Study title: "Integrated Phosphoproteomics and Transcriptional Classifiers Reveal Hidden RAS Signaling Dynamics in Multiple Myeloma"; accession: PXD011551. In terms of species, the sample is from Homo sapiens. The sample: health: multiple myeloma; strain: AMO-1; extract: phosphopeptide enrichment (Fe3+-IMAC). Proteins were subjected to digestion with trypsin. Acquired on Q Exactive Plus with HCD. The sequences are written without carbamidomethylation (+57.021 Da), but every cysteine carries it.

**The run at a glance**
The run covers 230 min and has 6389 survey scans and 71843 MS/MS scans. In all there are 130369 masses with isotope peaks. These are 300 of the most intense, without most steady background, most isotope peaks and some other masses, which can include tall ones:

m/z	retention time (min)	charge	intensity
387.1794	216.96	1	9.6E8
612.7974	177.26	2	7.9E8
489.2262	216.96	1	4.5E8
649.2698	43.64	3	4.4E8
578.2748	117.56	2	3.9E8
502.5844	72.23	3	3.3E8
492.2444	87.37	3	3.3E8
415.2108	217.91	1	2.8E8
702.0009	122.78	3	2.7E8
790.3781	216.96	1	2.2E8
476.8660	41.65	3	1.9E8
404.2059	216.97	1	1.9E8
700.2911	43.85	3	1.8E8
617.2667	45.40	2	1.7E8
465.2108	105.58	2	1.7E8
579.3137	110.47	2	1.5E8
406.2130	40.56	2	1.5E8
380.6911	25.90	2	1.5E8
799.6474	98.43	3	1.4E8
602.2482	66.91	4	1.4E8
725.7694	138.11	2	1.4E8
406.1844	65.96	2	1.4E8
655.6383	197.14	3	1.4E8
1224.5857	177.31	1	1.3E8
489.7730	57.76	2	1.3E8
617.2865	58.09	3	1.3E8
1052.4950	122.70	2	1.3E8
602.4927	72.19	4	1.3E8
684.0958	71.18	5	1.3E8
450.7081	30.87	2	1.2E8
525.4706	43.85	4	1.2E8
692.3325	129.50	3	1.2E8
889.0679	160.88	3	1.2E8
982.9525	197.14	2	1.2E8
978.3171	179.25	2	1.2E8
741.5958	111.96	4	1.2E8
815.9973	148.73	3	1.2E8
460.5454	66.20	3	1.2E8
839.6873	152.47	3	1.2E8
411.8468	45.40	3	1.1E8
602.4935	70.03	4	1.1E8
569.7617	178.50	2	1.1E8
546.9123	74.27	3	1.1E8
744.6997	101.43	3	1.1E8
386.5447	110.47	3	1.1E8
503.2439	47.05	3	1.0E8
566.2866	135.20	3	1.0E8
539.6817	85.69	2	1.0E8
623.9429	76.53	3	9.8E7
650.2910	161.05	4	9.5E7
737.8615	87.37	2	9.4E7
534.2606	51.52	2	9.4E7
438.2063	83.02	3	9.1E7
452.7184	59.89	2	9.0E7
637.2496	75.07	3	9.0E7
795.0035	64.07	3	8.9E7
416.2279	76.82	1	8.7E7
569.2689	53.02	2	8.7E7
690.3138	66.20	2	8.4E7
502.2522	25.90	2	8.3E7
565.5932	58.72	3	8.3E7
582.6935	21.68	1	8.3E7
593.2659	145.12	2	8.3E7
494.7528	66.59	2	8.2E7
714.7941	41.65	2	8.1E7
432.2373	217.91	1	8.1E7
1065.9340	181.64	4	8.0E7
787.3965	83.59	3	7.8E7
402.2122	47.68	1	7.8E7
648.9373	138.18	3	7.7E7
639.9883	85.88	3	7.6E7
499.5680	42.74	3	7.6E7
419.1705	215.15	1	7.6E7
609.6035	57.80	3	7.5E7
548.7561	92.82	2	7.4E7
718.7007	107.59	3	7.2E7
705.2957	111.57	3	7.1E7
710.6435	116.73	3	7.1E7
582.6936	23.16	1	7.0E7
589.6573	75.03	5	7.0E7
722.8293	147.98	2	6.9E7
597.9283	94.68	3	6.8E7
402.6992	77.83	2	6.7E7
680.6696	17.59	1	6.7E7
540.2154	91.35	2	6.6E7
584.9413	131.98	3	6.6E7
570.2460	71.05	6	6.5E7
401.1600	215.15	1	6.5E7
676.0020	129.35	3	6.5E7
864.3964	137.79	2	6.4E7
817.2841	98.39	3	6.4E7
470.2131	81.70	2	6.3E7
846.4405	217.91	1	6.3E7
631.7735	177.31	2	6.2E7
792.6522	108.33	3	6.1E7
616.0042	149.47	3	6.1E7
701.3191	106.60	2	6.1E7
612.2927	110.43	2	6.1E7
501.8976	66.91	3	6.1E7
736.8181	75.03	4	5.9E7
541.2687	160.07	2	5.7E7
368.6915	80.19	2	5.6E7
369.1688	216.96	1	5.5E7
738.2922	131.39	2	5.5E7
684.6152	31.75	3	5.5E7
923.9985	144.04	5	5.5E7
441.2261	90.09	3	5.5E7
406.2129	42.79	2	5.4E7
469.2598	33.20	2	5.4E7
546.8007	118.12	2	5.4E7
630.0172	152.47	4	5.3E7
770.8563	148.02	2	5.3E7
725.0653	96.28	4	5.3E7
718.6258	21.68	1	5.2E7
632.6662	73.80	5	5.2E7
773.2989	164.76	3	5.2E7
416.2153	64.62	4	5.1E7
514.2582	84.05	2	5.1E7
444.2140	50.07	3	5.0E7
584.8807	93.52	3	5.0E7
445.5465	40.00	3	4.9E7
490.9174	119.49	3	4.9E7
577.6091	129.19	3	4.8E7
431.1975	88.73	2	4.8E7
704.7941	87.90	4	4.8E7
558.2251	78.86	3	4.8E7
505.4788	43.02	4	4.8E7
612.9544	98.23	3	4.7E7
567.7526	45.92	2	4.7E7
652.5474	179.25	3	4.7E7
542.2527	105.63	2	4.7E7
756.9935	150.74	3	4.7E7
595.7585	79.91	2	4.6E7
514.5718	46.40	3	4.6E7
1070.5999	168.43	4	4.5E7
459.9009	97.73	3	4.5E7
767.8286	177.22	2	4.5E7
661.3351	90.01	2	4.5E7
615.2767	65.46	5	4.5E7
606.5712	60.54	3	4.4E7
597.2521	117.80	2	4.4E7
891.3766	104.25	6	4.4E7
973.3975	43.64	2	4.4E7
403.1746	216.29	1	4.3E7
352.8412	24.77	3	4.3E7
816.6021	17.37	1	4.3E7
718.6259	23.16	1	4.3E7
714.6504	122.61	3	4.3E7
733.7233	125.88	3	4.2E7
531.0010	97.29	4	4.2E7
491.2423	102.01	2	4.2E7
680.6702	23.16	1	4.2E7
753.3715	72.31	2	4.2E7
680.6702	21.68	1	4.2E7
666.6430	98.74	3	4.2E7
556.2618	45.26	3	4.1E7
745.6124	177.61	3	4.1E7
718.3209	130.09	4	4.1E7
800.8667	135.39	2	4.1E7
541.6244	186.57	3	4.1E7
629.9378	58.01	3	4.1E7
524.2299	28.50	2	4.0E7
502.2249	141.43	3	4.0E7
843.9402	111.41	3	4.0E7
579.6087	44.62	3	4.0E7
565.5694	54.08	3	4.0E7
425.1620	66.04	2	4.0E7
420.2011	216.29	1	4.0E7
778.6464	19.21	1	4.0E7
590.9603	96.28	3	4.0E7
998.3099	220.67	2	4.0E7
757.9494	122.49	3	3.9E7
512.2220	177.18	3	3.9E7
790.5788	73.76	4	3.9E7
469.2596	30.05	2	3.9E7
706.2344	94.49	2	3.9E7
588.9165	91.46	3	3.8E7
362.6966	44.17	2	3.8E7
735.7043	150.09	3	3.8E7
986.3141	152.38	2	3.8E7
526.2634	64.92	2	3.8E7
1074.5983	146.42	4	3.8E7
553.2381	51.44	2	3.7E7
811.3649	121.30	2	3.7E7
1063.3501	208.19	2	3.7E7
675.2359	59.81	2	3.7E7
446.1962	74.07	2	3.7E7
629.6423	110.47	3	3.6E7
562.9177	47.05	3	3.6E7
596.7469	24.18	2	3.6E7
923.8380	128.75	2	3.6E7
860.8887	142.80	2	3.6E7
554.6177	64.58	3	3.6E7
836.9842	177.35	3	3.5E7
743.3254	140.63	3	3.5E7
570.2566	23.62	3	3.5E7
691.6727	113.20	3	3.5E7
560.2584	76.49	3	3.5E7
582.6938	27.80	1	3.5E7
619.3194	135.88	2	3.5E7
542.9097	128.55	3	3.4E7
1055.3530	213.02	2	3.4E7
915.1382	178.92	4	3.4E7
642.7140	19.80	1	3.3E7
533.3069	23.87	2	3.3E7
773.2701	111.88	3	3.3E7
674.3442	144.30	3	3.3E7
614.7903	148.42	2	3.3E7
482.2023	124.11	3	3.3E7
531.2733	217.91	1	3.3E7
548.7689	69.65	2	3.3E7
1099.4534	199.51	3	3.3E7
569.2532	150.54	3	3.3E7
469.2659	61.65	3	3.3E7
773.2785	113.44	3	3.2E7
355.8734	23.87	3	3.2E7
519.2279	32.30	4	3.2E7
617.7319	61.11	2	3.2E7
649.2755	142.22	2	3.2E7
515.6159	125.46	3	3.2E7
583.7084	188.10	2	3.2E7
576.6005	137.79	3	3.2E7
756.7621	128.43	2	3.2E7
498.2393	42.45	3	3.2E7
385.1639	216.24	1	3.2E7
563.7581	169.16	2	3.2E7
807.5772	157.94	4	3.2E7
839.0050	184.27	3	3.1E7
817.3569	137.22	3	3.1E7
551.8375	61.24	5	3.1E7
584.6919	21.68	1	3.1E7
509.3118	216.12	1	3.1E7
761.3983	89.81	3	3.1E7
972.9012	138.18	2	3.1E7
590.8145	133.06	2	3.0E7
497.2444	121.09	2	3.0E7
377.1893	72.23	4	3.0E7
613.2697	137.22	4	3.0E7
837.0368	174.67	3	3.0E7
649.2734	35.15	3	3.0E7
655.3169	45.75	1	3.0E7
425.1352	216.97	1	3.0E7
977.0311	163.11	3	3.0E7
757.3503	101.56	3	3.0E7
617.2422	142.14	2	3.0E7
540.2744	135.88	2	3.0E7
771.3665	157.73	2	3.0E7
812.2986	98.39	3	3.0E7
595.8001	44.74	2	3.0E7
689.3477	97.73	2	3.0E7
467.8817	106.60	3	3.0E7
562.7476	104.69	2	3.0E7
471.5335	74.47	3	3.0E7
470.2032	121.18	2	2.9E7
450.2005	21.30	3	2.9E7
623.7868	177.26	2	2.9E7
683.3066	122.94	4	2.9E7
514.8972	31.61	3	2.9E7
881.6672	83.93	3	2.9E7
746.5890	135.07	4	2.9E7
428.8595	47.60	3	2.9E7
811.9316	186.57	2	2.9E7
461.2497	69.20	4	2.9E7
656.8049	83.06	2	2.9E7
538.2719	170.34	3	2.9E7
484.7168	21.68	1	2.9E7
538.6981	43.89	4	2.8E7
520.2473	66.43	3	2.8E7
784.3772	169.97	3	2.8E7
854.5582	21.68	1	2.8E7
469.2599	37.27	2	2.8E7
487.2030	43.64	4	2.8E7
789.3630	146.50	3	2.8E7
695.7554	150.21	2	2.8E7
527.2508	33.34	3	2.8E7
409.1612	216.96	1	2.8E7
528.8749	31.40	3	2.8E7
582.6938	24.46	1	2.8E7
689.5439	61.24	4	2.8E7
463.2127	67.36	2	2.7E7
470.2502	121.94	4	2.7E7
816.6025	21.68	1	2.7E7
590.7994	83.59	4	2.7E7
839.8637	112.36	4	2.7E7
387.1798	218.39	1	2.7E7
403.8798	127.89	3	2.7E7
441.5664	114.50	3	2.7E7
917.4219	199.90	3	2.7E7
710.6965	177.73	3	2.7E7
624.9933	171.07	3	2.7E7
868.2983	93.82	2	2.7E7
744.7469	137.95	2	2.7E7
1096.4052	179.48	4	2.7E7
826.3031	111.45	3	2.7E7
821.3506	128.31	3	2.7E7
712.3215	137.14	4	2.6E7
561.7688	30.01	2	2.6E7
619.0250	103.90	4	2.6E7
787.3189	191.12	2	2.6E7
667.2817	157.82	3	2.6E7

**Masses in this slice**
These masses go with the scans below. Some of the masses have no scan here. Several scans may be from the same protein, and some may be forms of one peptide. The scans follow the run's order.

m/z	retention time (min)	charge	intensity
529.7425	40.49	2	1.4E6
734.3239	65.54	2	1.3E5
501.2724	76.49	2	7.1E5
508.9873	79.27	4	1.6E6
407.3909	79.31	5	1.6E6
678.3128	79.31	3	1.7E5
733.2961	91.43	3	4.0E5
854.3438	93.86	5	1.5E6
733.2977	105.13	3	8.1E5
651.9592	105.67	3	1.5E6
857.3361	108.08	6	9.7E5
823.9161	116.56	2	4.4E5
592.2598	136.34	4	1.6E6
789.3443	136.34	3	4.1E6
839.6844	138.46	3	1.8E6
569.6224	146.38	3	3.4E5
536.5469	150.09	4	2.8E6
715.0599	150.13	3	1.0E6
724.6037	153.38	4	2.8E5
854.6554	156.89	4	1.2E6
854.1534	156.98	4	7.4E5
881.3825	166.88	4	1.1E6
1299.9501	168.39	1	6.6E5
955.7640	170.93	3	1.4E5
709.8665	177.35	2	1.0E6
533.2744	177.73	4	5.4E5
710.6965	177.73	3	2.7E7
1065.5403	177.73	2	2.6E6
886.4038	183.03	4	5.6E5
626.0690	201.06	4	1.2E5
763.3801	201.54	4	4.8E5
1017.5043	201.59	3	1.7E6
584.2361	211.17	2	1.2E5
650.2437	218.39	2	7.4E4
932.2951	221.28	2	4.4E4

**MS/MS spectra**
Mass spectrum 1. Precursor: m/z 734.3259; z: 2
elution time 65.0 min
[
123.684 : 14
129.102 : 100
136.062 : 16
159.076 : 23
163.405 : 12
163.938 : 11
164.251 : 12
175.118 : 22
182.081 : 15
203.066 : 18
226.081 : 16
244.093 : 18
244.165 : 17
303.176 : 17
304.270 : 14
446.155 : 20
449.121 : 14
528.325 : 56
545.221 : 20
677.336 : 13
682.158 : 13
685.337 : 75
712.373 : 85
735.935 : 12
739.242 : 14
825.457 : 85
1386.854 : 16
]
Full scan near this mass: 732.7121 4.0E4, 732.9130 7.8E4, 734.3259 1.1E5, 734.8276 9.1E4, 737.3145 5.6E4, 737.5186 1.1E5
Marked peaks:
* 175.12 = y1
* 203.07 = b2
* 226.08 = internal EN-H2O
* 244.09 = internal EN
* 303.18 = y2
* 446.16 = b4
* 528.33 = y4
* 545.22 = b5
* 685.34 = prec-H3PO4++
* 712.37 = y6-H3PO4
* 825.46 = y7-H3PO4
Top candidate: SDENVLDS[Phospho]PKQR (secure)
From: Bridge-like lipid transfer protein family member 1 (BLTP1, Q2LD37)

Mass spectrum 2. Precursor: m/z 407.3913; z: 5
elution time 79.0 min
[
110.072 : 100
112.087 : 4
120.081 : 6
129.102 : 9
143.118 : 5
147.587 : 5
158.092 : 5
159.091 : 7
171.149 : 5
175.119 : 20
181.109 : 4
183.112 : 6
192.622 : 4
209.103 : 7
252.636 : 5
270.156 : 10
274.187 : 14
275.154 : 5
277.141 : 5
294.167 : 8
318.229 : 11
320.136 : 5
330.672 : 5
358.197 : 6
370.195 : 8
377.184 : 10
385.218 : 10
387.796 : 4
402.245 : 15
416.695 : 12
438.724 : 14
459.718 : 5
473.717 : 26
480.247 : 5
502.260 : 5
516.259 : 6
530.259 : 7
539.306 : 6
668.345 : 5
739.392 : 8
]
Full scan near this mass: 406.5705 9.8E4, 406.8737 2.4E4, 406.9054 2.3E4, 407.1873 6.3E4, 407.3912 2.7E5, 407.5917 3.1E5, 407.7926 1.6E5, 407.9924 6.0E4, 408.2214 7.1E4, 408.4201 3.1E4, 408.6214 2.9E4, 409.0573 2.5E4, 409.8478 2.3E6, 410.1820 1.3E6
Marked peaks:
* 110.07 = H immonium
* 112.09 = R-NH3 immonium
* 147.59 = b2++
* 158.09 = y1-NH3
* 159.09 = W immonium
* 175.12 = y1
* 181.11 = internal HA-CO
* 209.10 = internal HA
* 270.16 = y4++
* 274.19 = y2
* 277.14 = b2-NH3
* 294.17 = b2
* 330.67 = b5-H3PO4++
* 370.20 = y6++
* 385.22 = y3-NH3
* 387.80 = prec-H3PO4^5
* 402.25 = y3
* 416.70 = b7-H3PO4++
* 438.72 = y7++
* 473.72 = b8-H3PO4++
* 480.25 = b3
* 530.26 = b9-H3PO4++
* 539.31 = y4
* 668.35 = y5
Top candidate: HRWPT[Phospho]GDNIHAEHQVR (secure)
From: Pumilio homolog 1 (PUM1, Q14671)

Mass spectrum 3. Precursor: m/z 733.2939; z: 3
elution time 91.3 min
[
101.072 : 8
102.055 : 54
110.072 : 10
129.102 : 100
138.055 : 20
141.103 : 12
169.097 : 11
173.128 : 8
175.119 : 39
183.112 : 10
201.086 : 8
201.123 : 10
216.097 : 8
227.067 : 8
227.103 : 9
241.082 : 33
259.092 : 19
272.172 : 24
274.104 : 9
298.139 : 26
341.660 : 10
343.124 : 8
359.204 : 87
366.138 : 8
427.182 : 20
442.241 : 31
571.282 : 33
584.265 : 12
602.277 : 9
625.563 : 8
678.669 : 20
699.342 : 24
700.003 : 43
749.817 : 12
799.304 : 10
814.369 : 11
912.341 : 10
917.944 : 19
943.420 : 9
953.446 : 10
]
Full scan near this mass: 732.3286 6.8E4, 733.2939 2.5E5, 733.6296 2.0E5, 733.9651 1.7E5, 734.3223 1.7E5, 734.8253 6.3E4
Marked peaks:
* 101.07 = Q immonium
* 102.06 = E immonium
* 173.13 = a2
* 175.12 = y1
* 183.11 = b2-H2O
* 201.12 = b2
* 274.10 = internal SEG
* 298.14 = internal PAE
* 359.20 = y3
* 427.18 = internal PAEE
* 442.24 = y4-H3PO4
* 571.28 = y5-H3PO4
* 584.27 = b6-H2O
* 602.28 = b6
* 749.82 = y13-H3PO4++
* 814.37 = y7-H3PO4
* 912.34 = y7
* 943.42 = y8-H3PO4
Top candidate: LSEGSQPAEEEEDQET[Phospho]PSR (probable)
From: Apoptotic chromatin condensation inducer in the nucleus (ACIN1, Q9UKV3)

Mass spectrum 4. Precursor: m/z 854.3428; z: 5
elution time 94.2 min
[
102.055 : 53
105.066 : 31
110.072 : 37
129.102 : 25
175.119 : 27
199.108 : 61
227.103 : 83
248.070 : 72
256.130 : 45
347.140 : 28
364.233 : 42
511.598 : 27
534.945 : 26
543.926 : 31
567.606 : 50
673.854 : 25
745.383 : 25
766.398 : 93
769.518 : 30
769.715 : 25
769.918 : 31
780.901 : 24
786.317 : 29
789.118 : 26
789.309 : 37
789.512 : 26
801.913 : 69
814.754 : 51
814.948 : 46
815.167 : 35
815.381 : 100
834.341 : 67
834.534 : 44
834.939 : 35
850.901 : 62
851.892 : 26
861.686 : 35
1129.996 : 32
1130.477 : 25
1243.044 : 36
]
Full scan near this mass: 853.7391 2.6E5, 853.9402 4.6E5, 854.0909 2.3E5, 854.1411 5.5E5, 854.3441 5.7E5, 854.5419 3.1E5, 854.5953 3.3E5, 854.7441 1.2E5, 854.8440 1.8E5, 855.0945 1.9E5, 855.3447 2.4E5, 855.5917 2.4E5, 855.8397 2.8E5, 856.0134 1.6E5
Marked peaks: no assignments
Top candidate: no reliable match

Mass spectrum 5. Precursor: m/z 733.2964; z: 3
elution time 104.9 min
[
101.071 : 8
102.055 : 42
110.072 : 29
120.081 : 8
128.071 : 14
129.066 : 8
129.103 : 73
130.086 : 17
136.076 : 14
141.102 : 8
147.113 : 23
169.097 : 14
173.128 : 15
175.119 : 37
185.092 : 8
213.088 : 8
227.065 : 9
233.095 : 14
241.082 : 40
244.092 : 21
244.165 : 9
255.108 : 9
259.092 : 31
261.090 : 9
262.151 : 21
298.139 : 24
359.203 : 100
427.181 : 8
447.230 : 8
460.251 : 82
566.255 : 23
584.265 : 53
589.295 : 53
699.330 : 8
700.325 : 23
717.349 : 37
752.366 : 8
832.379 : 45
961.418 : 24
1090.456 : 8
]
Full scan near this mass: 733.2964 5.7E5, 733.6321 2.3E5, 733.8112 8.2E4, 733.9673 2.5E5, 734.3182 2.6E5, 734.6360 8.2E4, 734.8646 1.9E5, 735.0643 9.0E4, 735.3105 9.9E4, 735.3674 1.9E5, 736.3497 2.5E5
Marked peaks:
* 101.07 = Q immonium
* 102.06 = E immonium
* 141.10 = internal PA-CO
* 169.10 = internal PA
* 173.13 = a2
* 175.12 = y1
* 185.09 = internal PS
* 241.08 = internal EE-H2O
* 244.09 = internal DQ
* 259.09 = internal EE
* 262.15 = y2
* 298.14 = internal PAE
* 359.20 = y3
* 427.18 = internal PAEE
* 460.25 = y4
* 584.27 = b6-H3PO4
* 589.30 = y5
* 700.33 = y6-NH3
* 717.35 = y6
* 752.37 = b8-H3PO4
* 832.38 = y7
* 961.42 = y8
* 1090.46 = y9
Top candidate: LSEGS[Phospho]QPAEEEEDQETPSR (favoured); else LS[Phospho]EGSQPAEEEEDQETPSR (outside chance)
From: Apoptotic chromatin condensation inducer in the nucleus (ACIN1, Q9UKV3)

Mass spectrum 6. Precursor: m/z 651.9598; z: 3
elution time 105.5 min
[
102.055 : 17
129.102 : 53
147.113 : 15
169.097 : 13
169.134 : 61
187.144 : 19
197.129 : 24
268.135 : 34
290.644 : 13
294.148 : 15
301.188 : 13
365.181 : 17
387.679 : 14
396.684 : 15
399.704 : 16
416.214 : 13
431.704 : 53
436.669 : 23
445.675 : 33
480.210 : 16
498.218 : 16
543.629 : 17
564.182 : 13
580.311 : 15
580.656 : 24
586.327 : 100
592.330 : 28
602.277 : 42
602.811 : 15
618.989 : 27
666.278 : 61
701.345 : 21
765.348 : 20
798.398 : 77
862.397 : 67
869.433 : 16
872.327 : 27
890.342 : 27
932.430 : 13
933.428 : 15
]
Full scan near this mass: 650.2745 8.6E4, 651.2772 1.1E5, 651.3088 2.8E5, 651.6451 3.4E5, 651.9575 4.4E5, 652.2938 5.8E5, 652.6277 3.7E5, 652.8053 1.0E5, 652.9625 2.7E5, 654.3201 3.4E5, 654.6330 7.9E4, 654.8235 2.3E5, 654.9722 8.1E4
Marked peaks:
* 102.06 = a1
* 129.10 = y1-H2O
* 147.11 = y1
* 294.15 = y2
* 301.19 = y3-CH4SO
* 365.18 = y3
* 399.70 = y8-CH4SO++
* 416.21 = y4-CH4SO
* 431.70 = y8++
* 445.68 = b7-H2O++
* 480.21 = y4
* 498.22 = internal PVGED
* 564.18 = b4-H2O
* 602.28 = y6-CH4SO
* 666.28 = y6
* 701.35 = y7-CH4SO
* 765.35 = y7
* 798.40 = y8-CH4SO
* 862.40 = y8
* 869.43 = y9-CH4SO
* 890.34 = b7-H2O
* 933.43 = y9
Top candidate: EERS[Phospho]PQTLAPVGEDAM[Oxidation]K (probable)
From: Symplekin (SYMPK, Q92797)

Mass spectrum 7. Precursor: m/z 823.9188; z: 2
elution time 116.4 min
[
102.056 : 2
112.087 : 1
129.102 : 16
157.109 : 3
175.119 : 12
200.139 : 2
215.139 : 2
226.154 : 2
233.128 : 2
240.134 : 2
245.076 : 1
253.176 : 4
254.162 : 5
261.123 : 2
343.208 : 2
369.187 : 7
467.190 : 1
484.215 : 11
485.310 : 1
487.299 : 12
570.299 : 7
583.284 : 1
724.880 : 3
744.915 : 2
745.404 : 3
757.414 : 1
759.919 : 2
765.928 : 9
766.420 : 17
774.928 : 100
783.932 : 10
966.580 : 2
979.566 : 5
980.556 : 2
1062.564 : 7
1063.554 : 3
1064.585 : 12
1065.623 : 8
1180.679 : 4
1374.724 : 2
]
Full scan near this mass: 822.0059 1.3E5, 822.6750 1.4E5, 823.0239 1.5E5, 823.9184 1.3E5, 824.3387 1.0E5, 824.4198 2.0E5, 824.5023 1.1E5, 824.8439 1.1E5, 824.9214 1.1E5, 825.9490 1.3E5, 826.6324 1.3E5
Marked peaks:
* 112.09 = R-NH3 immonium
* 157.11 = y1-H2O
* 175.12 = y1
* 254.16 = b2
* 369.19 = b3
* 467.19 = b4-NH3
* 484.22 = b4
* 487.30 = y4
* 583.28 = b5
* 774.93 = prec-H3PO4++
* 966.58 = y9-H3PO4
* 1062.56 = b10-H3PO4
Top candidate: RPDDVPLSLS[Phospho]PSKR (favoured); else RPDDVPLS[Phospho]LSPSKR (outside chance)
From: Leucine-rich repeat and WD repeat-containing protein 1 (LRWD1, Q9UFC0)

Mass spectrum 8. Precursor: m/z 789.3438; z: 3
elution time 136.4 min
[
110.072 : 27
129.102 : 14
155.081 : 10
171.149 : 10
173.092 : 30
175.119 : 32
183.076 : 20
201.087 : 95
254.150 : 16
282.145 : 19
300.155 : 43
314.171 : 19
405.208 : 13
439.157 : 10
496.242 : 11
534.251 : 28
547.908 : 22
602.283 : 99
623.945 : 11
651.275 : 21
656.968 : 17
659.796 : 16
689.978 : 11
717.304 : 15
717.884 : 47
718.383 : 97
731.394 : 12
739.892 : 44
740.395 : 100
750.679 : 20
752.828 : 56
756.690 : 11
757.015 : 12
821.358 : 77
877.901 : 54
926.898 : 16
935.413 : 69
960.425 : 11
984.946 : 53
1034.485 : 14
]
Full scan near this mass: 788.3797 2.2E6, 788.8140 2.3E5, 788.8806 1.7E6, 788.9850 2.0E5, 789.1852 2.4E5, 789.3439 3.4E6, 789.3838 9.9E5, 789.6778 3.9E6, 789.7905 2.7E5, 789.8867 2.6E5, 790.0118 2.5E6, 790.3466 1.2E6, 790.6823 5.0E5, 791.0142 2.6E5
Marked peaks:
* 110.07 = H immonium
* 173.09 = a2
* 175.12 = y1
* 183.08 = b2-H2O
* 201.09 = b2
* 282.15 = b3-H2O
* 300.16 = b3
* 314.17 = internal VVD
* 405.21 = y3
* 439.16 = internal HADD
* 496.24 = b5-H2O
* 534.25 = y4
* 602.28 = y10-H3PO4++
* 651.28 = y10++
* 659.80 = y11-H3PO4++
* 717.30 = y12-H3PO4++
* 752.83 = y13-H3PO4++
* 756.69 = prec-H3PO4+++
* 821.36 = y14-H3PO4++
* 877.90 = y15-H3PO4++
* 926.90 = y15++
* 935.41 = y16-H3PO4++
* 960.43 = y8-H3PO4
* 984.95 = y17-H3PO4++
* 1034.49 = y18-H3PO4++
Top candidate: EAVVDLHADDSRIS[Phospho]EDETER (favoured); else EAVVDLHADDS[Phospho]RISEDETER (outside chance)
From: Apoptotic chromatin condensation inducer in the nucleus (ACIN1, Q9UKV3)

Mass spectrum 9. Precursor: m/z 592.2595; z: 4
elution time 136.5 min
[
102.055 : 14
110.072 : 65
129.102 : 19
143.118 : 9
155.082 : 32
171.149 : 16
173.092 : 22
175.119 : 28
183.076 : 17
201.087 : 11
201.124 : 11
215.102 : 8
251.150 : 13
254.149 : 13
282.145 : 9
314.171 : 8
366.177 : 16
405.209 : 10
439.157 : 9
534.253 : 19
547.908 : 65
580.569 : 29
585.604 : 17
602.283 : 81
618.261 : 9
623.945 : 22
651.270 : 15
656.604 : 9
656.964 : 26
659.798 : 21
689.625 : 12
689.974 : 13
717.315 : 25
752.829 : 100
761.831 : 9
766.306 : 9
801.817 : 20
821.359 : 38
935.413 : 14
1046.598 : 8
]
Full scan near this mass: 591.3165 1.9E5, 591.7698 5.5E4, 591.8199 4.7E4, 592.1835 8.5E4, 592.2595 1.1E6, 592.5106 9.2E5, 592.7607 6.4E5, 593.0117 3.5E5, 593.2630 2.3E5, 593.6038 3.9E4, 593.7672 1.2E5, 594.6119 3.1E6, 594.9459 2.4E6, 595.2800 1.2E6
Marked peaks:
* 102.06 = a1
* 110.07 = H immonium
* 173.09 = a2
* 175.12 = y1
* 183.08 = b2-H2O
* 201.09 = b2
* 215.10 = internal VD
* 251.15 = internal LH
* 282.15 = b3-H2O
* 314.17 = internal VVD
* 366.18 = internal DLH
* 405.21 = y3
* 439.16 = internal HADD
* 534.25 = y4
* 580.57 = y14+++
* 602.28 = y10-H3PO4++
* 618.26 = y15+++
* 651.27 = y10++
* 656.60 = y16+++
* 659.80 = y11-H3PO4++
* 689.63 = y17+++
* 717.32 = y12-H3PO4++
* 752.83 = y13-H3PO4++
* 766.31 = y12++
* 801.82 = y13++
* 821.36 = y14-H3PO4++
* 935.41 = y16-H3PO4++
Top candidate: EAVVDLHADDSRIS[Phospho]EDETER (favoured); else EAVVDLHADDS[Phospho]RISEDETER (outside chance)
From: Apoptotic chromatin condensation inducer in the nucleus (ACIN1, Q9UKV3)

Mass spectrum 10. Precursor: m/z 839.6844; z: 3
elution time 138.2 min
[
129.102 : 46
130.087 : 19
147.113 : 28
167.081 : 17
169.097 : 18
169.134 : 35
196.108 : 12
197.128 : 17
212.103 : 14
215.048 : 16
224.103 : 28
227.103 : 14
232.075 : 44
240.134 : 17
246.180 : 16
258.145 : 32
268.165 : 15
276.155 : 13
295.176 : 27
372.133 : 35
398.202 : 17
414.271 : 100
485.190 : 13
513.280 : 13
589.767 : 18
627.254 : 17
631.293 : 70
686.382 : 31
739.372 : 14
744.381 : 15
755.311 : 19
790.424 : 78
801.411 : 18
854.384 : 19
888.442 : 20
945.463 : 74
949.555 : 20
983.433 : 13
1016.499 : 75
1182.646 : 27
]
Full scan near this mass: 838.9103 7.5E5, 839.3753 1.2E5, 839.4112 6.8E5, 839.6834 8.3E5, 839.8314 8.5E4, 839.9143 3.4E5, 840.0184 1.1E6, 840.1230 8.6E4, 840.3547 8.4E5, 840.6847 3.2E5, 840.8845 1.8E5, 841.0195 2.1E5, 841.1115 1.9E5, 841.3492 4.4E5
Marked peaks:
* 129.10 = y1-H2O
* 130.09 = y1-NH3
* 147.11 = y1
* 169.10 = internal PA
* 169.13 = internal PV-CO
* 197.13 = internal PV
* 232.08 = b2
* 246.18 = y2
* 268.17 = internal PVA
* 372.13 = b4-H3PO4
* 414.27 = y4
* 627.25 = b7-H3PO4
* 686.38 = y7
* 755.31 = b8-H3PO4
* 801.41 = y8
* 854.38 = b9-H3PO4
* 888.44 = y9
* 945.46 = y10
* 983.43 = b10-H3PO4
* 1016.50 = y11
Top candidate: ACAS[Phospho]PSAQVEGS[Phospho]PVAGSDGSQPAVK (probable); else ACASPS[Phospho]AQVEGS[Phospho]PVAGSDGSQPAVK (outside chance)
From: Leucine-rich repeat and WD repeat-containing protein 1 (LRWD1, Q9UFC0)

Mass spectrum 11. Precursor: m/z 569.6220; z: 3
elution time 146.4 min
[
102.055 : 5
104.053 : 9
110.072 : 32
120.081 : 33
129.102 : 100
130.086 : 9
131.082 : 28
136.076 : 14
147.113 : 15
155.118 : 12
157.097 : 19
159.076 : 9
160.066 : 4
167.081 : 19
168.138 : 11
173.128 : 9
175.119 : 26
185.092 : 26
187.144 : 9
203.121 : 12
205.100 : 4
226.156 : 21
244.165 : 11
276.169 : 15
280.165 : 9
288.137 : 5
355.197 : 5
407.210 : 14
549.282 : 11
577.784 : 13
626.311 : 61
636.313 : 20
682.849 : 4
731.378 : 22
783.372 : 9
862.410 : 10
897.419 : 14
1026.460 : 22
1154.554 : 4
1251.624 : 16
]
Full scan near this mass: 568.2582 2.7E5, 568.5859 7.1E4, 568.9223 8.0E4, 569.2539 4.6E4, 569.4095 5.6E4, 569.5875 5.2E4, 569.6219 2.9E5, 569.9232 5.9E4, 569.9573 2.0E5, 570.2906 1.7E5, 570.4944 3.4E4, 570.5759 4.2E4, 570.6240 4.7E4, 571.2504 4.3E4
Marked peaks:
* 102.06 = E immonium
* 120.08 = F immonium
* 131.08 = a2
* 157.10 = internal PS-CO
* 159.08 = b2
* 167.08 = internal PS-H2O
* 175.12 = y1
* 185.09 = internal PS
* 226.16 = internal PK
* 276.17 = y2
* 355.20 = internal PKE
* 549.28 = y4
* 577.78 = y9++
* 626.31 = y10++
* 636.31 = y5
* 682.85 = y11++
* 783.37 = y6
* 897.42 = y7
* 1026.46 = y8
* 1154.55 = y9
* 1251.62 = y10
Top candidate: SAPSIPKENFSCLTR (secure)
From: Malate dehydrogenase, cytoplasmic (MDH1, P40925)

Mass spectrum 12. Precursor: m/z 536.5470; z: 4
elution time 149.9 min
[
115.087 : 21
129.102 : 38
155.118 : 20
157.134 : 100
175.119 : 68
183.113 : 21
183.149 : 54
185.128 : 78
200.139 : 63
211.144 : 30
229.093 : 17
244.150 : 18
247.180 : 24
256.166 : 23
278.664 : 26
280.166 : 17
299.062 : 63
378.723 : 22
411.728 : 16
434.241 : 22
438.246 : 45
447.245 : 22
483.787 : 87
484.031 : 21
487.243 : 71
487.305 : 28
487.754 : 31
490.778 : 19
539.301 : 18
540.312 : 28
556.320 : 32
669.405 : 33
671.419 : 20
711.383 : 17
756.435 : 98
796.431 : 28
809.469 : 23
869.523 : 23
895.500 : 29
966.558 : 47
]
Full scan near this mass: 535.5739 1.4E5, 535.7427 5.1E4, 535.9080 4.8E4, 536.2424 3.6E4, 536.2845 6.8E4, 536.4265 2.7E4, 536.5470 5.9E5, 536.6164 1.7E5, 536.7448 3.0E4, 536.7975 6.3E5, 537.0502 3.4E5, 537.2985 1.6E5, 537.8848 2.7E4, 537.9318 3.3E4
Marked peaks:
* 157.13 = a2
* 175.12 = y1
* 183.15 = internal PL-CO
* 185.13 = b2
* 211.14 = internal PL
* 244.15 = y4++
* 256.17 = b3
* 278.66 = y5-H3PO4++
* 378.72 = y7-H3PO4++
* 483.79 = y9-H3PO4++
* 487.31 = y4
* 490.78 = b9++
* 540.31 = b10++
* 556.32 = y5-H3PO4
* 669.41 = y6-H3PO4
* 756.44 = y7-H3PO4
* 869.52 = y8-H3PO4
* 966.56 = y9-H3PO4
Top candidate: LAALKRPDDVPLSLS[Phospho]PSKR (secure)
From: Leucine-rich repeat and WD repeat-containing protein 1 (LRWD1, Q9UFC0)

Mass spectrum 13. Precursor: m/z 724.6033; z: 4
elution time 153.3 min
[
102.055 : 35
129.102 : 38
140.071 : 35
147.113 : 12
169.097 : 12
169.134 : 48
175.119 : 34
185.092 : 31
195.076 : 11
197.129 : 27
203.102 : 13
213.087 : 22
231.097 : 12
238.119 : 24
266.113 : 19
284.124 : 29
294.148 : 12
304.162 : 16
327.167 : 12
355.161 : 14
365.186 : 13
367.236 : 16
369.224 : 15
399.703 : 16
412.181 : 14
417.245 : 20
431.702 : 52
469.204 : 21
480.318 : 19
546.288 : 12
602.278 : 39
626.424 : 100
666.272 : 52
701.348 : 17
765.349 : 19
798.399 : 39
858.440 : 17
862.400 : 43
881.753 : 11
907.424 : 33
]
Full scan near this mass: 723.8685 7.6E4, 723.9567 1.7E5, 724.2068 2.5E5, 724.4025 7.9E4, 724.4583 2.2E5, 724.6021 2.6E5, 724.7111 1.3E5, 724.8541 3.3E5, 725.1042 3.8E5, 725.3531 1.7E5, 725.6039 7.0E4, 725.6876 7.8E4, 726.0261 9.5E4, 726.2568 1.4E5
Compared with scan 6, the neutral mass is about 941.53 Da heavier. The peaks in common include that scan's y1, y2, y3, y6, y7, y8 and y8++.
Marked peaks:
* 102.06 = a1
* 129.10 = y1-H2O
* 147.11 = y1
* 203.10 = a2
* 213.09 = b2-H2O
* 231.10 = b2
* 284.12 = b3-H2O
* 294.15 = y2
* 327.17 = internal PQT
* 355.16 = b4-H2O
* 365.19 = y3
* 399.70 = y8-CH4SO++
* 412.18 = b5-H2O
* 431.70 = y8++
* 469.20 = b6-H2O
* 602.28 = y6-CH4SO
* 666.27 = y6
* 701.35 = b8
* 765.35 = y7
* 798.40 = y8-CH4SO
* 862.40 = y8
Top candidate: ETAAGGLTLKEERS[Phospho]PQTLAPVGEDAM[Oxidation]K (favoured); else ETAAGGLTLKEERSPQT[Phospho]LAPVGEDAM[Oxidation]K (outside chance)
From: Symplekin (SYMPK, Q92797)

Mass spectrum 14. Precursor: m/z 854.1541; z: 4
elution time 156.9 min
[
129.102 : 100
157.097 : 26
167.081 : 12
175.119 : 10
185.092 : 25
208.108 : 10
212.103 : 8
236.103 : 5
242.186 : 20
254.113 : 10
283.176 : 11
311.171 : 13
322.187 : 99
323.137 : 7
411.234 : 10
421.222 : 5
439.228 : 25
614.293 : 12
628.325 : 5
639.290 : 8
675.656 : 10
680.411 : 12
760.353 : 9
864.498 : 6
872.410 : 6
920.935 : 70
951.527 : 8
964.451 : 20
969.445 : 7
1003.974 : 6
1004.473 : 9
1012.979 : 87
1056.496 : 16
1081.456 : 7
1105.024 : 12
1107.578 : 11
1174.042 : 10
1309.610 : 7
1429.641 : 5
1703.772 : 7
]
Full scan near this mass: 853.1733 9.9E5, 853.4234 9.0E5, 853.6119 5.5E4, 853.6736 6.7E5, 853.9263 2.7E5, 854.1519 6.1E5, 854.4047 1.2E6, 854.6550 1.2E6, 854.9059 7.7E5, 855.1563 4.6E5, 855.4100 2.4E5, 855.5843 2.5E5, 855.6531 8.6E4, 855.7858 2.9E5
Marked peaks:
* 129.10 = internal GV-CO
* 157.10 = internal GV
* 167.08 = internal PS-H2O
* 175.12 = y1
* 185.09 = internal PS
* 212.10 = internal PGG
* 242.19 = b2
* 283.18 = internal KPG
* 311.17 = internal PGGV
* 322.19 = y2
* 439.23 = internal PGGVGA
* 614.29 = y17+++
* 639.29 = y5
* 675.66 = y19+++
* 680.41 = b8
* 864.50 = b10
* 872.41 = y16++
* 920.94 = y17++
* 951.53 = b11
* 964.45 = y18++
* 1003.97 = y19-H2O++
* 1004.47 = y19-NH3++
* 1012.98 = y19++
* 1056.50 = y20++
* 1081.46 = y9
* 1105.02 = y21++
* 1107.58 = b13-H3PO4
* 1429.64 = y13
Top candidate: LKPGGVGAPSSSS[Phospho]PSPSPSARPGPPPSEEAMDFR (favoured); else LKPGGVGAPSSS[Phospho]SPSPSPSARPGPPPSEEAMDFR (outside chance)
From: Symplekin (SYMPK, Q92797)

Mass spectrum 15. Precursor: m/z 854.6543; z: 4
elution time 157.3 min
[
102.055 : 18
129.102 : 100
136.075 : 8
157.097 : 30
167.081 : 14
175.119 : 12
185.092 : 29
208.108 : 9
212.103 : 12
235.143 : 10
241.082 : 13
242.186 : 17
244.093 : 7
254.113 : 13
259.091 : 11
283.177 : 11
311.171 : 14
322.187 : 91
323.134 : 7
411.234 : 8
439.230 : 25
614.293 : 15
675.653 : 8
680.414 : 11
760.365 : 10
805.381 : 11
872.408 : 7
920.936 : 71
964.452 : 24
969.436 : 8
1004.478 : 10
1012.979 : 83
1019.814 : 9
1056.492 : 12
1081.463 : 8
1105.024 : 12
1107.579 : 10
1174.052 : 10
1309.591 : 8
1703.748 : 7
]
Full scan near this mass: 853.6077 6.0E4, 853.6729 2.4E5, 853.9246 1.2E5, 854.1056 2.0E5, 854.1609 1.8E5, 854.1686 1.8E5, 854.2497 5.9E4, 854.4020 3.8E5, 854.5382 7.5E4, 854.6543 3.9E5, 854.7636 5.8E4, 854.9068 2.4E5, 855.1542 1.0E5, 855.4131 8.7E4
Marked peaks:
* 102.06 = E immonium
* 129.10 = internal GV-CO
* 157.10 = internal GV
* 167.08 = internal PS-H2O
* 175.12 = y1
* 185.09 = internal PS
* 212.10 = internal PGG
* 241.08 = internal EE-H2O
* 242.19 = b2
* 259.09 = internal EE
* 283.18 = internal KPG
* 311.17 = internal PGGV
* 322.19 = y2
* 439.23 = internal PGGVGA
* 614.29 = y17+++
* 675.65 = y19+++
* 680.41 = b8
* 872.41 = y16++
* 920.94 = y17++
* 964.45 = y18++
* 1012.98 = y19++
* 1056.49 = y20++
* 1081.46 = y9
* 1105.02 = y21++
* 1107.58 = b13-H3PO4
Top candidate: LKPGGVGAPSSSS[Phospho]PSPSPSARPGPPPSEEAMDFR selected as M+2 (uncertain); else LKPGGVGAPS[Phospho]SSSPSPSPSARPGPPPSEEAMDFR selected as M+2 (outside chance); else LKPGGVGAPSS[Phospho]SSPSPSPSARPGPPPSEEAMDFR selected as M+2 (outside chance); else LKPGGVGAPSSS[Phospho]SPSPSPSARPGPPPSEEAMDFR selected as M+2 (outside chance)
From: Symplekin (SYMPK, Q92797)

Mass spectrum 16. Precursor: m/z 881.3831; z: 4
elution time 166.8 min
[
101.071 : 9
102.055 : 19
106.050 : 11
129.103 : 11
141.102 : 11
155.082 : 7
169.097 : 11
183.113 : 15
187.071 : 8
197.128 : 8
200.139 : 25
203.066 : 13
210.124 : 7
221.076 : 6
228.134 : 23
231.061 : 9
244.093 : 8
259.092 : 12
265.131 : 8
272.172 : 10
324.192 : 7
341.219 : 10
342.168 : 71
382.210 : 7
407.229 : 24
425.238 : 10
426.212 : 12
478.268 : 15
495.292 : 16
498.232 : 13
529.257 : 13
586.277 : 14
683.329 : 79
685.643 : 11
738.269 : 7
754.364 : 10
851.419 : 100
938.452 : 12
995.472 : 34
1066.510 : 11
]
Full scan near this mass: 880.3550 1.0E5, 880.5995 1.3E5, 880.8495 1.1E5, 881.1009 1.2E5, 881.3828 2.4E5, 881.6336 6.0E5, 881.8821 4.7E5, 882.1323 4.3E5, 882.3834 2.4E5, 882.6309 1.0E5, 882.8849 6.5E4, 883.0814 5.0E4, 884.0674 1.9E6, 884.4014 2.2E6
Marked peaks:
* 101.07 = a1
* 102.06 = E immonium
* 141.10 = internal AP-CO
* 155.08 = internal PG
* 169.10 = internal AP
* 200.14 = a2
* 210.12 = b2-H2O
* 228.13 = b2
* 259.09 = internal EE
* 265.13 = y4++
* 272.17 = y2
* 324.19 = b3-NH3
* 341.22 = b3
* 342.17 = y6++
* 425.24 = b4-NH3
* 426.21 = y8++
* 495.29 = b5-H2O
* 529.26 = y4
* 586.28 = y5
* 683.33 = y6
* 754.36 = y7
* 851.42 = y8
* 938.45 = y9
* 995.47 = y10
* 1066.51 = y11
Top candidate: QVLTAPGS[Phospho]AGQPRSEDEDS[Phospho]LEEAGSPAPGPCPR (outside chance); else QVLTAPGS[Phospho]AGQPRS[Phospho]EDEDSLEEAGSPAPGPCPR (outside chance); else QVLTAPGSAGQPRS[Phospho]EDEDS[Phospho]LEEAGSPAPGPCPR (outside chance); else QVLT[Phospho]APGSAGQPRSEDEDS[Phospho]LEEAGSPAPGPCPR (outside chance)
From: Kelch domain-containing protein 4 (KLHDC4, Q8TBB5), if the peptide is right

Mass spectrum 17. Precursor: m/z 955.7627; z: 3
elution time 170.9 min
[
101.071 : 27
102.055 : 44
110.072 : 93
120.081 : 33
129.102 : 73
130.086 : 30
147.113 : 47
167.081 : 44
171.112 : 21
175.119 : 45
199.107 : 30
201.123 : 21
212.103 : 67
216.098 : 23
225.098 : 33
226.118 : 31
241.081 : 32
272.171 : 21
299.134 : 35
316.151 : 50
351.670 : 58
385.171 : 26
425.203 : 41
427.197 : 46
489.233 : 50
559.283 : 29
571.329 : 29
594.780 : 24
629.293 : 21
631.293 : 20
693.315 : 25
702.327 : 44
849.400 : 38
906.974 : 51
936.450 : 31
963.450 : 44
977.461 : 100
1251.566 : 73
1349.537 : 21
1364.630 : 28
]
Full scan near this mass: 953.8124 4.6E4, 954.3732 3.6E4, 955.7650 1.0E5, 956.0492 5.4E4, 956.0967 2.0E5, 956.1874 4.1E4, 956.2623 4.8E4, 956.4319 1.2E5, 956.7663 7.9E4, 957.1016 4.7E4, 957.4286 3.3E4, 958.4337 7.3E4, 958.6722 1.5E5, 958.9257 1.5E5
Marked peaks:
* 101.07 = Q immonium
* 102.06 = E immonium
* 110.07 = H immonium
* 120.08 = F immonium
* 129.10 = y1-H2O
* 130.09 = y1-NH3
* 147.11 = y1
* 171.11 = internal IG
* 199.11 = internal TP
* 212.10 = b4++
* 216.10 = internal SQ
* 225.10 = b2
* 226.12 = internal QP
* 299.13 = internal PNS
* 316.15 = b6++
* 351.67 = b7++
* 425.20 = b8++
* 427.20 = internal QPNS
* 489.23 = b9++
* 594.78 = b11++
* 629.29 = b12-H2O++
* 631.29 = b6
* 693.32 = b13-H2O++
* 702.33 = b7
* 849.40 = b8
* 977.46 = b9
* 1251.57 = y11-H3PO4
* 1349.54 = y11
Top candidate: HSTPHAAFQPNSQIGEEMSQNS[Phospho]FIK (uncertain); else HSTPHAAFQPNSQIGEEMS[Phospho]QNSFIK (outside chance)
From: Apoptotic chromatin condensation inducer in the nucleus (ACIN1, Q9UKV3)

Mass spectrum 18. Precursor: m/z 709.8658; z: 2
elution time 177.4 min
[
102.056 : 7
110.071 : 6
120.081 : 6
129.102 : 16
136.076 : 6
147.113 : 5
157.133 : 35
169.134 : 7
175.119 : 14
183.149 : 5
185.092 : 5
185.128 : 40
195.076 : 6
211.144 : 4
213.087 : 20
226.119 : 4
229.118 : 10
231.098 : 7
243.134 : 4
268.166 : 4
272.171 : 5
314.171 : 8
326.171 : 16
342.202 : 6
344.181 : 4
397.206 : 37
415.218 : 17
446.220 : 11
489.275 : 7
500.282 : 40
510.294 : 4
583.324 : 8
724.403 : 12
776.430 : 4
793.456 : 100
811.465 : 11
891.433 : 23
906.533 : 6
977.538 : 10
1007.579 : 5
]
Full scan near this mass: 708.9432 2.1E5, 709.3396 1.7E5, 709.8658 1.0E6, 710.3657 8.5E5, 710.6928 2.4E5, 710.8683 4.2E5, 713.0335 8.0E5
Marked peaks:
* 102.06 = E immonium
* 157.13 = a2
* 175.12 = y1
* 183.15 = internal IP-CO
* 185.13 = b2
* 211.14 = internal IP
* 213.09 = internal ET-H2O
* 229.12 = internal VE
* 231.10 = internal ET
* 243.13 = internal LE
* 314.17 = b3
* 326.17 = internal PVE
* 344.18 = internal LET
* 397.21 = b4-H2O
* 415.22 = b4
* 446.22 = y7++
* 500.28 = y4
* 510.29 = b5-H2O
* 583.32 = y5-H3PO4
* 793.46 = y7-H3PO4
* 891.43 = y7
* 906.53 = y8-H3PO4
* 1007.58 = y9-H3PO4
Top candidate: ALETIPIT[Phospho]PVER (probable)
From: Bridge-like lipid transfer protein family member 1 (BLTP1, Q2LD37)

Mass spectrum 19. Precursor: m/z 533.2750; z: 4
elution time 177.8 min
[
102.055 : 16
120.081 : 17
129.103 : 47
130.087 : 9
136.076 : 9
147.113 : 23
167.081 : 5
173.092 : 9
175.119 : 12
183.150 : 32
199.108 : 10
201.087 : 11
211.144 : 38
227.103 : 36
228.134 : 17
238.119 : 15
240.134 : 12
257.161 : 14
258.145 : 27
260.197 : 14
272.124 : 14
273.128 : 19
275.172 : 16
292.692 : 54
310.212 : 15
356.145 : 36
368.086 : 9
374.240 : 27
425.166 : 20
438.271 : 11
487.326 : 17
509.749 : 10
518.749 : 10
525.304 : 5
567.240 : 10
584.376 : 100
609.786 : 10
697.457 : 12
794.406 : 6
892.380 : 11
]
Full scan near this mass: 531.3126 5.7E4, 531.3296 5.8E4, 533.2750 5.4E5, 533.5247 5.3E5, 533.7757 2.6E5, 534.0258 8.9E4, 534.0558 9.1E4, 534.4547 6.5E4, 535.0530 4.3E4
Marked peaks:
* 102.06 = E immonium
* 129.10 = y1-H2O
* 130.09 = y1-NH3
* 147.11 = y1
* 173.09 = a2
* 183.15 = internal LP-CO
* 199.11 = internal PE-CO
* 201.09 = b2
* 211.14 = internal LP
* 227.10 = internal PE
* 228.13 = internal VQ
* 257.16 = y2-H2O
* 258.15 = y2-NH3
* 275.17 = y2
* 292.69 = y5++
* 310.21 = internal VLP
* 356.15 = internal PEE
* 368.09 = b3
* 374.24 = y3
* 438.27 = internal PLVQ
* 487.33 = y4
* 525.30 = internal PAEKV
* 567.24 = b6-H3PO4
* 584.38 = y5
* 697.46 = y6
* 794.41 = b8-H3PO4
* 892.38 = b8
Top candidate: AES[Phospho]PAEKVPEESVLPLVQK (secure)
From: Apoptotic chromatin condensation inducer in the nucleus (ACIN1, Q9UKV3)

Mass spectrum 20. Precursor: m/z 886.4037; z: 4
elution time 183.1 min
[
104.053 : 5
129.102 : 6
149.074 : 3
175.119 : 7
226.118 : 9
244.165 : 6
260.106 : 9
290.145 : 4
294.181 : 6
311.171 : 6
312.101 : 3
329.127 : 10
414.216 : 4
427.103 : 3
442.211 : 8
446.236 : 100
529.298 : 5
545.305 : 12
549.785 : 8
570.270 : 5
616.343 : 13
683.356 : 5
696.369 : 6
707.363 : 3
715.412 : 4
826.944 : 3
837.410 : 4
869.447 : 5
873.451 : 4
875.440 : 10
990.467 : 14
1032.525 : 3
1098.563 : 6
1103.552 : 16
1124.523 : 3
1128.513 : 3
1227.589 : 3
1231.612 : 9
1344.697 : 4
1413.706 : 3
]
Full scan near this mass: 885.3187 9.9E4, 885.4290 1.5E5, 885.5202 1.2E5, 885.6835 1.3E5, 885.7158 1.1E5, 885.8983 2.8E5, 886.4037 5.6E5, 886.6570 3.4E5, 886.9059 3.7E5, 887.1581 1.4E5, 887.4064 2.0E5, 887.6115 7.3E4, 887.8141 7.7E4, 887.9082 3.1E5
Marked peaks:
* 129.10 = y1-H2O
* 244.17 = y2
* 549.79 = y9++
* 696.37 = y12++
* 873.45 = y7
* 1032.53 = y19++
* 1098.56 = y9
Top candidate: DSSTSY[Phospho]TETKDPSSGQEVATPPVPQLQVCEPK (outside chance); else DSSTS[Phospho]YTETKDPSSGQEVATPPVPQLQVCEPK (outside chance); else DSS[Phospho]TSYTETKDPSSGQEVATPPVPQLQVCEPK (outside chance); else DS[Phospho]STSYTETKDPSSGQEVATPPVPQLQVCEPK (outside chance)
From: Apoptotic chromatin condensation inducer in the nucleus (ACIN1, Q9UKV3), if the peptide is right

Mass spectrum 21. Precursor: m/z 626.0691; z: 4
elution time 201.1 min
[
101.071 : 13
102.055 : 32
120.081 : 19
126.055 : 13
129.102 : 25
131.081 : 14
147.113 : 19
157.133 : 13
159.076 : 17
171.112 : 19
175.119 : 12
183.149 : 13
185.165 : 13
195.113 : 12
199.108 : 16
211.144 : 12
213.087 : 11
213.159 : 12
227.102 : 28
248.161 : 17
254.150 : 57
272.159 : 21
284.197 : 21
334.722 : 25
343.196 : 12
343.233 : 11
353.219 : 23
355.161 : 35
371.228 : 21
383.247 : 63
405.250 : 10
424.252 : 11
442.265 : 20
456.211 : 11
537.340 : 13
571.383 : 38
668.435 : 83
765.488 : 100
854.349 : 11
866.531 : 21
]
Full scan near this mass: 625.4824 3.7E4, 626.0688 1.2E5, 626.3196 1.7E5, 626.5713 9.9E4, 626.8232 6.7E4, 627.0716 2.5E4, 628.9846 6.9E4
Marked peaks:
* 101.07 = Q immonium
* 102.06 = E immonium
* 129.10 = y1-H2O
* 131.08 = a2
* 147.11 = y1
* 159.08 = b2
* 171.11 = internal VA
* 183.15 = internal LP-CO
* 185.17 = internal LV-CO
* 195.11 = internal PP
* 199.11 = internal TP
* 211.14 = internal LP
* 213.16 = internal LV
* 227.10 = internal PE
* 248.16 = y2
* 254.15 = b3-H2O
* 272.16 = b3
* 284.20 = internal LVA
* 334.72 = y6++
* 343.23 = y3-H2O
* 353.22 = b4-H2O
* 355.16 = internal PEQ
* 371.23 = b4
* 383.25 = y7++
* 405.25 = internal PPPL
* 424.25 = b5-H2O
* 442.27 = b5
* 456.21 = internal PEQT
* 537.34 = b6-H2O
* 571.38 = y5
* 668.44 = y6
* 765.49 = y7
* 866.53 = y8
Top candidate: ASLVALPEQTAS[Phospho]EEETPPPLLTK (uncertain); else ASLVALPEQT[Phospho]ASEEETPPPLLTK (outside chance)
From: Apoptotic chromatin condensation inducer in the nucleus (ACIN1, Q9UKV3)

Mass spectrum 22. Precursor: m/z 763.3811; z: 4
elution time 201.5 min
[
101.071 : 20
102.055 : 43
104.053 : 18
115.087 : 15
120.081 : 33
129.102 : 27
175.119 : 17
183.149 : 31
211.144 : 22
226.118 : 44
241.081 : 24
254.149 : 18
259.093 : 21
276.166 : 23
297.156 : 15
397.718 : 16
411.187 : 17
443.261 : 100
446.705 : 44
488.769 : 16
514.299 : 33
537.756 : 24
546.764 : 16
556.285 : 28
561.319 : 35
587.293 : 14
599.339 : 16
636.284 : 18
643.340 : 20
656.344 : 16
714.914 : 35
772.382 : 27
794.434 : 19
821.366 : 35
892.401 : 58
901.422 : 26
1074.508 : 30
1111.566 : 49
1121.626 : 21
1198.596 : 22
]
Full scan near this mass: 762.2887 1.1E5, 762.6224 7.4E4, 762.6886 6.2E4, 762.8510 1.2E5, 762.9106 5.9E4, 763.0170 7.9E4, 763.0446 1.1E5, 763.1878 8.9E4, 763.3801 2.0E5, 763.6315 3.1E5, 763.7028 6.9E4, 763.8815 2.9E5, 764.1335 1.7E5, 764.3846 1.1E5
Marked peaks:
* 101.07 = Q immonium
* 102.06 = E immonium
* 104.05 = M immonium
* 129.10 = y1-H2O
* 183.15 = internal PL-CO
* 211.14 = internal PL
* 226.12 = internal PQ
* 241.08 = internal EE-H2O
* 259.09 = internal EE
* 297.16 = internal APQ
* 397.72 = b8-H3PO4++
* 411.19 = b7++
* 443.26 = y4
* 446.71 = b8++
* 514.30 = y5
* 537.76 = b10-H2O++
* 546.76 = b10++
* 556.29 = y10++
* 587.29 = b11-H2O++
* 636.28 = b5
* 643.34 = y6
* 772.38 = y7
* 794.43 = b8-H3PO4
* 821.37 = b7
* 892.40 = b8
* 901.42 = y8
* 1074.51 = b10-H2O
* 1111.57 = y10
* 1198.60 = y11
Top candidate: RLS[Phospho]AQGQAISVVGSLSSMSPLEEEAPQAK (probable)
From: Symplekin (SYMPK, Q92797)

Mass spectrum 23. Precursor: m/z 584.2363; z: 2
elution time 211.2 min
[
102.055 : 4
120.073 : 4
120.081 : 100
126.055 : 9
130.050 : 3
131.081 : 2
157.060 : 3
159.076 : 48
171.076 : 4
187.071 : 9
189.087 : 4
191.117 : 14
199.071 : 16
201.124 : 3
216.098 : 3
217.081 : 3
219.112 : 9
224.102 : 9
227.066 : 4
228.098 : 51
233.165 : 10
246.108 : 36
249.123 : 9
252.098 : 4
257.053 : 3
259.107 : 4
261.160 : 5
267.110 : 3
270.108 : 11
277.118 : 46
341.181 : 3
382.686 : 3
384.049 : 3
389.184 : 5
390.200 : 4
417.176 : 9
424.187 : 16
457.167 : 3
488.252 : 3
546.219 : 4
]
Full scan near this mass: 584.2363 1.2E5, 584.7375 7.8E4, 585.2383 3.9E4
Marked peaks:
* 102.06 = a1
* 120.08 = F immonium
* 159.08 = y2-H3PO4
* 189.09 = a2
* 191.12 = internal AF-CO
* 199.07 = b2-H2O
* 201.12 = internal LS
* 217.08 = b2
* 219.11 = internal AF
* 233.17 = internal FL-CO
* 246.11 = y3-H3PO4
* 249.12 = internal FE-CO
* 257.05 = y2
* 259.11 = internal FE-H2O
* 261.16 = internal FL
* 270.11 = b3-H2O
* 277.12 = internal FE
* 390.20 = internal EFL
* 417.18 = b4-H2O
* 424.19 = internal FEF
* 457.17 = y4
* 546.22 = b5-H2O
Top candidate: ESAFEFLSS[Phospho]A (probable)
From: Malate dehydrogenase, cytoplasmic (MDH1, P40925)

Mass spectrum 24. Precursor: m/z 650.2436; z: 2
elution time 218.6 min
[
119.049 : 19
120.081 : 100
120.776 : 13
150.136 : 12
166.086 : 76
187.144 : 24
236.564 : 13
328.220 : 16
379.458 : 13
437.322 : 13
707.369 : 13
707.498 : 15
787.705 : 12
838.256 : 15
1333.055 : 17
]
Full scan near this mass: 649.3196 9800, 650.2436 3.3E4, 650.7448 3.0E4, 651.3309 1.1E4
Marked peaks:
* 120.08 = F immonium
* 166.09 = y1
* 187.14 = a2
* 328.22 = b3
Top candidate: TLLLS[Phospho]S[Phospho]DDEF (uncertain)
From: Transmembrane protein 184B (TMEM184B, Q9Y519), if the peptide is right

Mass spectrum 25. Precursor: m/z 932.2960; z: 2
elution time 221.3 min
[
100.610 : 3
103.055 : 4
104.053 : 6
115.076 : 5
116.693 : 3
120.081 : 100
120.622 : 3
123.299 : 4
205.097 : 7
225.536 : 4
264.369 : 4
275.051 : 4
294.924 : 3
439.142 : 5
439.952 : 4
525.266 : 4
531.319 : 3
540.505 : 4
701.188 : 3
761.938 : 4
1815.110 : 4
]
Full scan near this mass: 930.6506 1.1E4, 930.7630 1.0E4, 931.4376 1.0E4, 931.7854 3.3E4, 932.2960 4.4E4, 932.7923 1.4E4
Marked peaks: no assignments
Top candidate: none found

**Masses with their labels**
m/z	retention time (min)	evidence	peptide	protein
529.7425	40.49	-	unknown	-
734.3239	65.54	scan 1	SDENVLDS[Phospho]PKQR	BLTP1
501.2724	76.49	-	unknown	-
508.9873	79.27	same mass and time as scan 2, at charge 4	HRWPT[Phospho]GDNIHAEHQVR	PUM1
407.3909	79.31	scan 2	HRWPT[Phospho]GDNIHAEHQVR	PUM1
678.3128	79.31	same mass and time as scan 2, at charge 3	HRWPT[Phospho]GDNIHAEHQVR	PUM1
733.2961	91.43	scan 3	LSEGSQPAEEEEDQET[Phospho]PSR	ACIN1
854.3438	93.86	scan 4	unknown	-
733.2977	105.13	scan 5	LSEGS[Phospho]QPAEEEEDQETPSR (site uncertain)	ACIN1
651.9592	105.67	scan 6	EERS[Phospho]PQTLAPVGEDAM[Oxidation]K	SYMPK
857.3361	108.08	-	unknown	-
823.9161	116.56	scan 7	RPDDVPLSLS[Phospho]PSKR (site uncertain)	LRWD1
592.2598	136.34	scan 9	EAVVDLHADDSRIS[Phospho]EDETER (site uncertain)	ACIN1
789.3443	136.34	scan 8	EAVVDLHADDSRIS[Phospho]EDETER (site uncertain)	ACIN1
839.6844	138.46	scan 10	ACAS[Phospho]PSAQVEGS[Phospho]PVAGSDGSQPAVK (site uncertain)	LRWD1
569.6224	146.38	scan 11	SAPSIPKENFSCLTR	MDH1
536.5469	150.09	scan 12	LAALKRPDDVPLSLS[Phospho]PSKR	LRWD1
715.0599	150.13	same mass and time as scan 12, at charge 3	LAALKRPDDVPLSLS[Phospho]PSKR	LRWD1
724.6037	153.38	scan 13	ETAAGGLTLKEERS[Phospho]PQTLAPVGEDAM[Oxidation]K (site uncertain)	SYMPK
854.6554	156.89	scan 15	LKPGGVGAPSSSS[Phospho]PSPSPSARPGPPPSEEAMDFR selected as M+2 (site uncertain)	SYMPK
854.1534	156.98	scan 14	LKPGGVGAPSSSS[Phospho]PSPSPSARPGPPPSEEAMDFR (site uncertain)	SYMPK
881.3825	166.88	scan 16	QVLTAPGS[Phospho]AGQPRSEDEDS[Phospho]LEEAGSPAPGPCPR (only a guess)	KLHDC4, if the peptide is right
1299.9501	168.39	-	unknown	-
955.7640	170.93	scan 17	HSTPHAAFQPNSQIGEEMSQNS[Phospho]FIK (site uncertain)	ACIN1
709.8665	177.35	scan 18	ALETIPIT[Phospho]PVER	BLTP1
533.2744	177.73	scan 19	AES[Phospho]PAEKVPEESVLPLVQK	ACIN1
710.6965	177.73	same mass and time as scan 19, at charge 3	AES[Phospho]PAEKVPEESVLPLVQK	ACIN1
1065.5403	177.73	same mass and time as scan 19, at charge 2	AES[Phospho]PAEKVPEESVLPLVQK	ACIN1
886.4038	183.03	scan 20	DSSTSY[Phospho]TETKDPSSGQEVATPPVPQLQVCEPK (only a guess)	ACIN1, if the peptide is right
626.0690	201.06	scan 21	ASLVALPEQTAS[Phospho]EEETPPPLLTK (site uncertain)	ACIN1
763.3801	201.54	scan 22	RLS[Phospho]AQGQAISVVGSLSSMSPLEEEAPQAK	SYMPK
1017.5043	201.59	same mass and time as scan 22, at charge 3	RLS[Phospho]AQGQAISVVGSLSSMSPLEEEAPQAK	SYMPK
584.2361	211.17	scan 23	ESAFEFLSS[Phospho]A	MDH1
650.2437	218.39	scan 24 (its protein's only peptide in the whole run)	TLLLS[Phospho]S[Phospho]DDEF (uncertain)	TMEM184B, if the peptide is right (rests on one peptide)
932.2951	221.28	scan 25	unknown	-

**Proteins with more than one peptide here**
- Scans 1 and 18: 2 peptides of Bridge-like lipid transfer protein family member 1 (BLTP1, Q2LD37). These scans cover residues 1348-1359 and 3989-4000 of its 5005 residues.
- Scans 3, 5, 8, 9, 17, 19 and 21: 5 peptides of Apoptotic chromatin condensation inducer in the nucleus (ACIN1, Q9UKV3). These scans cover residues 114-138, 239-257, 399-421, 488-506 and 885-904 of its 1341 residues. Scan 20 may belong here too.
- Scans 6, 13, 14, 15 and 22: 4 peptides of Symplekin (SYMPK, Q92797). These scans cover residues 492-520, 1159-1192 and 1230-1256 of its 1274 residues.
- Scans 7, 10 and 12: 3 peptides of Leucine-rich repeat and WD repeat-containing protein 1 (LRWD1, Q9UFC0). These scans cover residues 229-272 of its 647 residues.
- Scans 11 and 23: 2 peptides of Malate dehydrogenase, cytoplasmic (MDH1, P40925). These scans cover residues 143-157 and 325-334 of its 334 residues.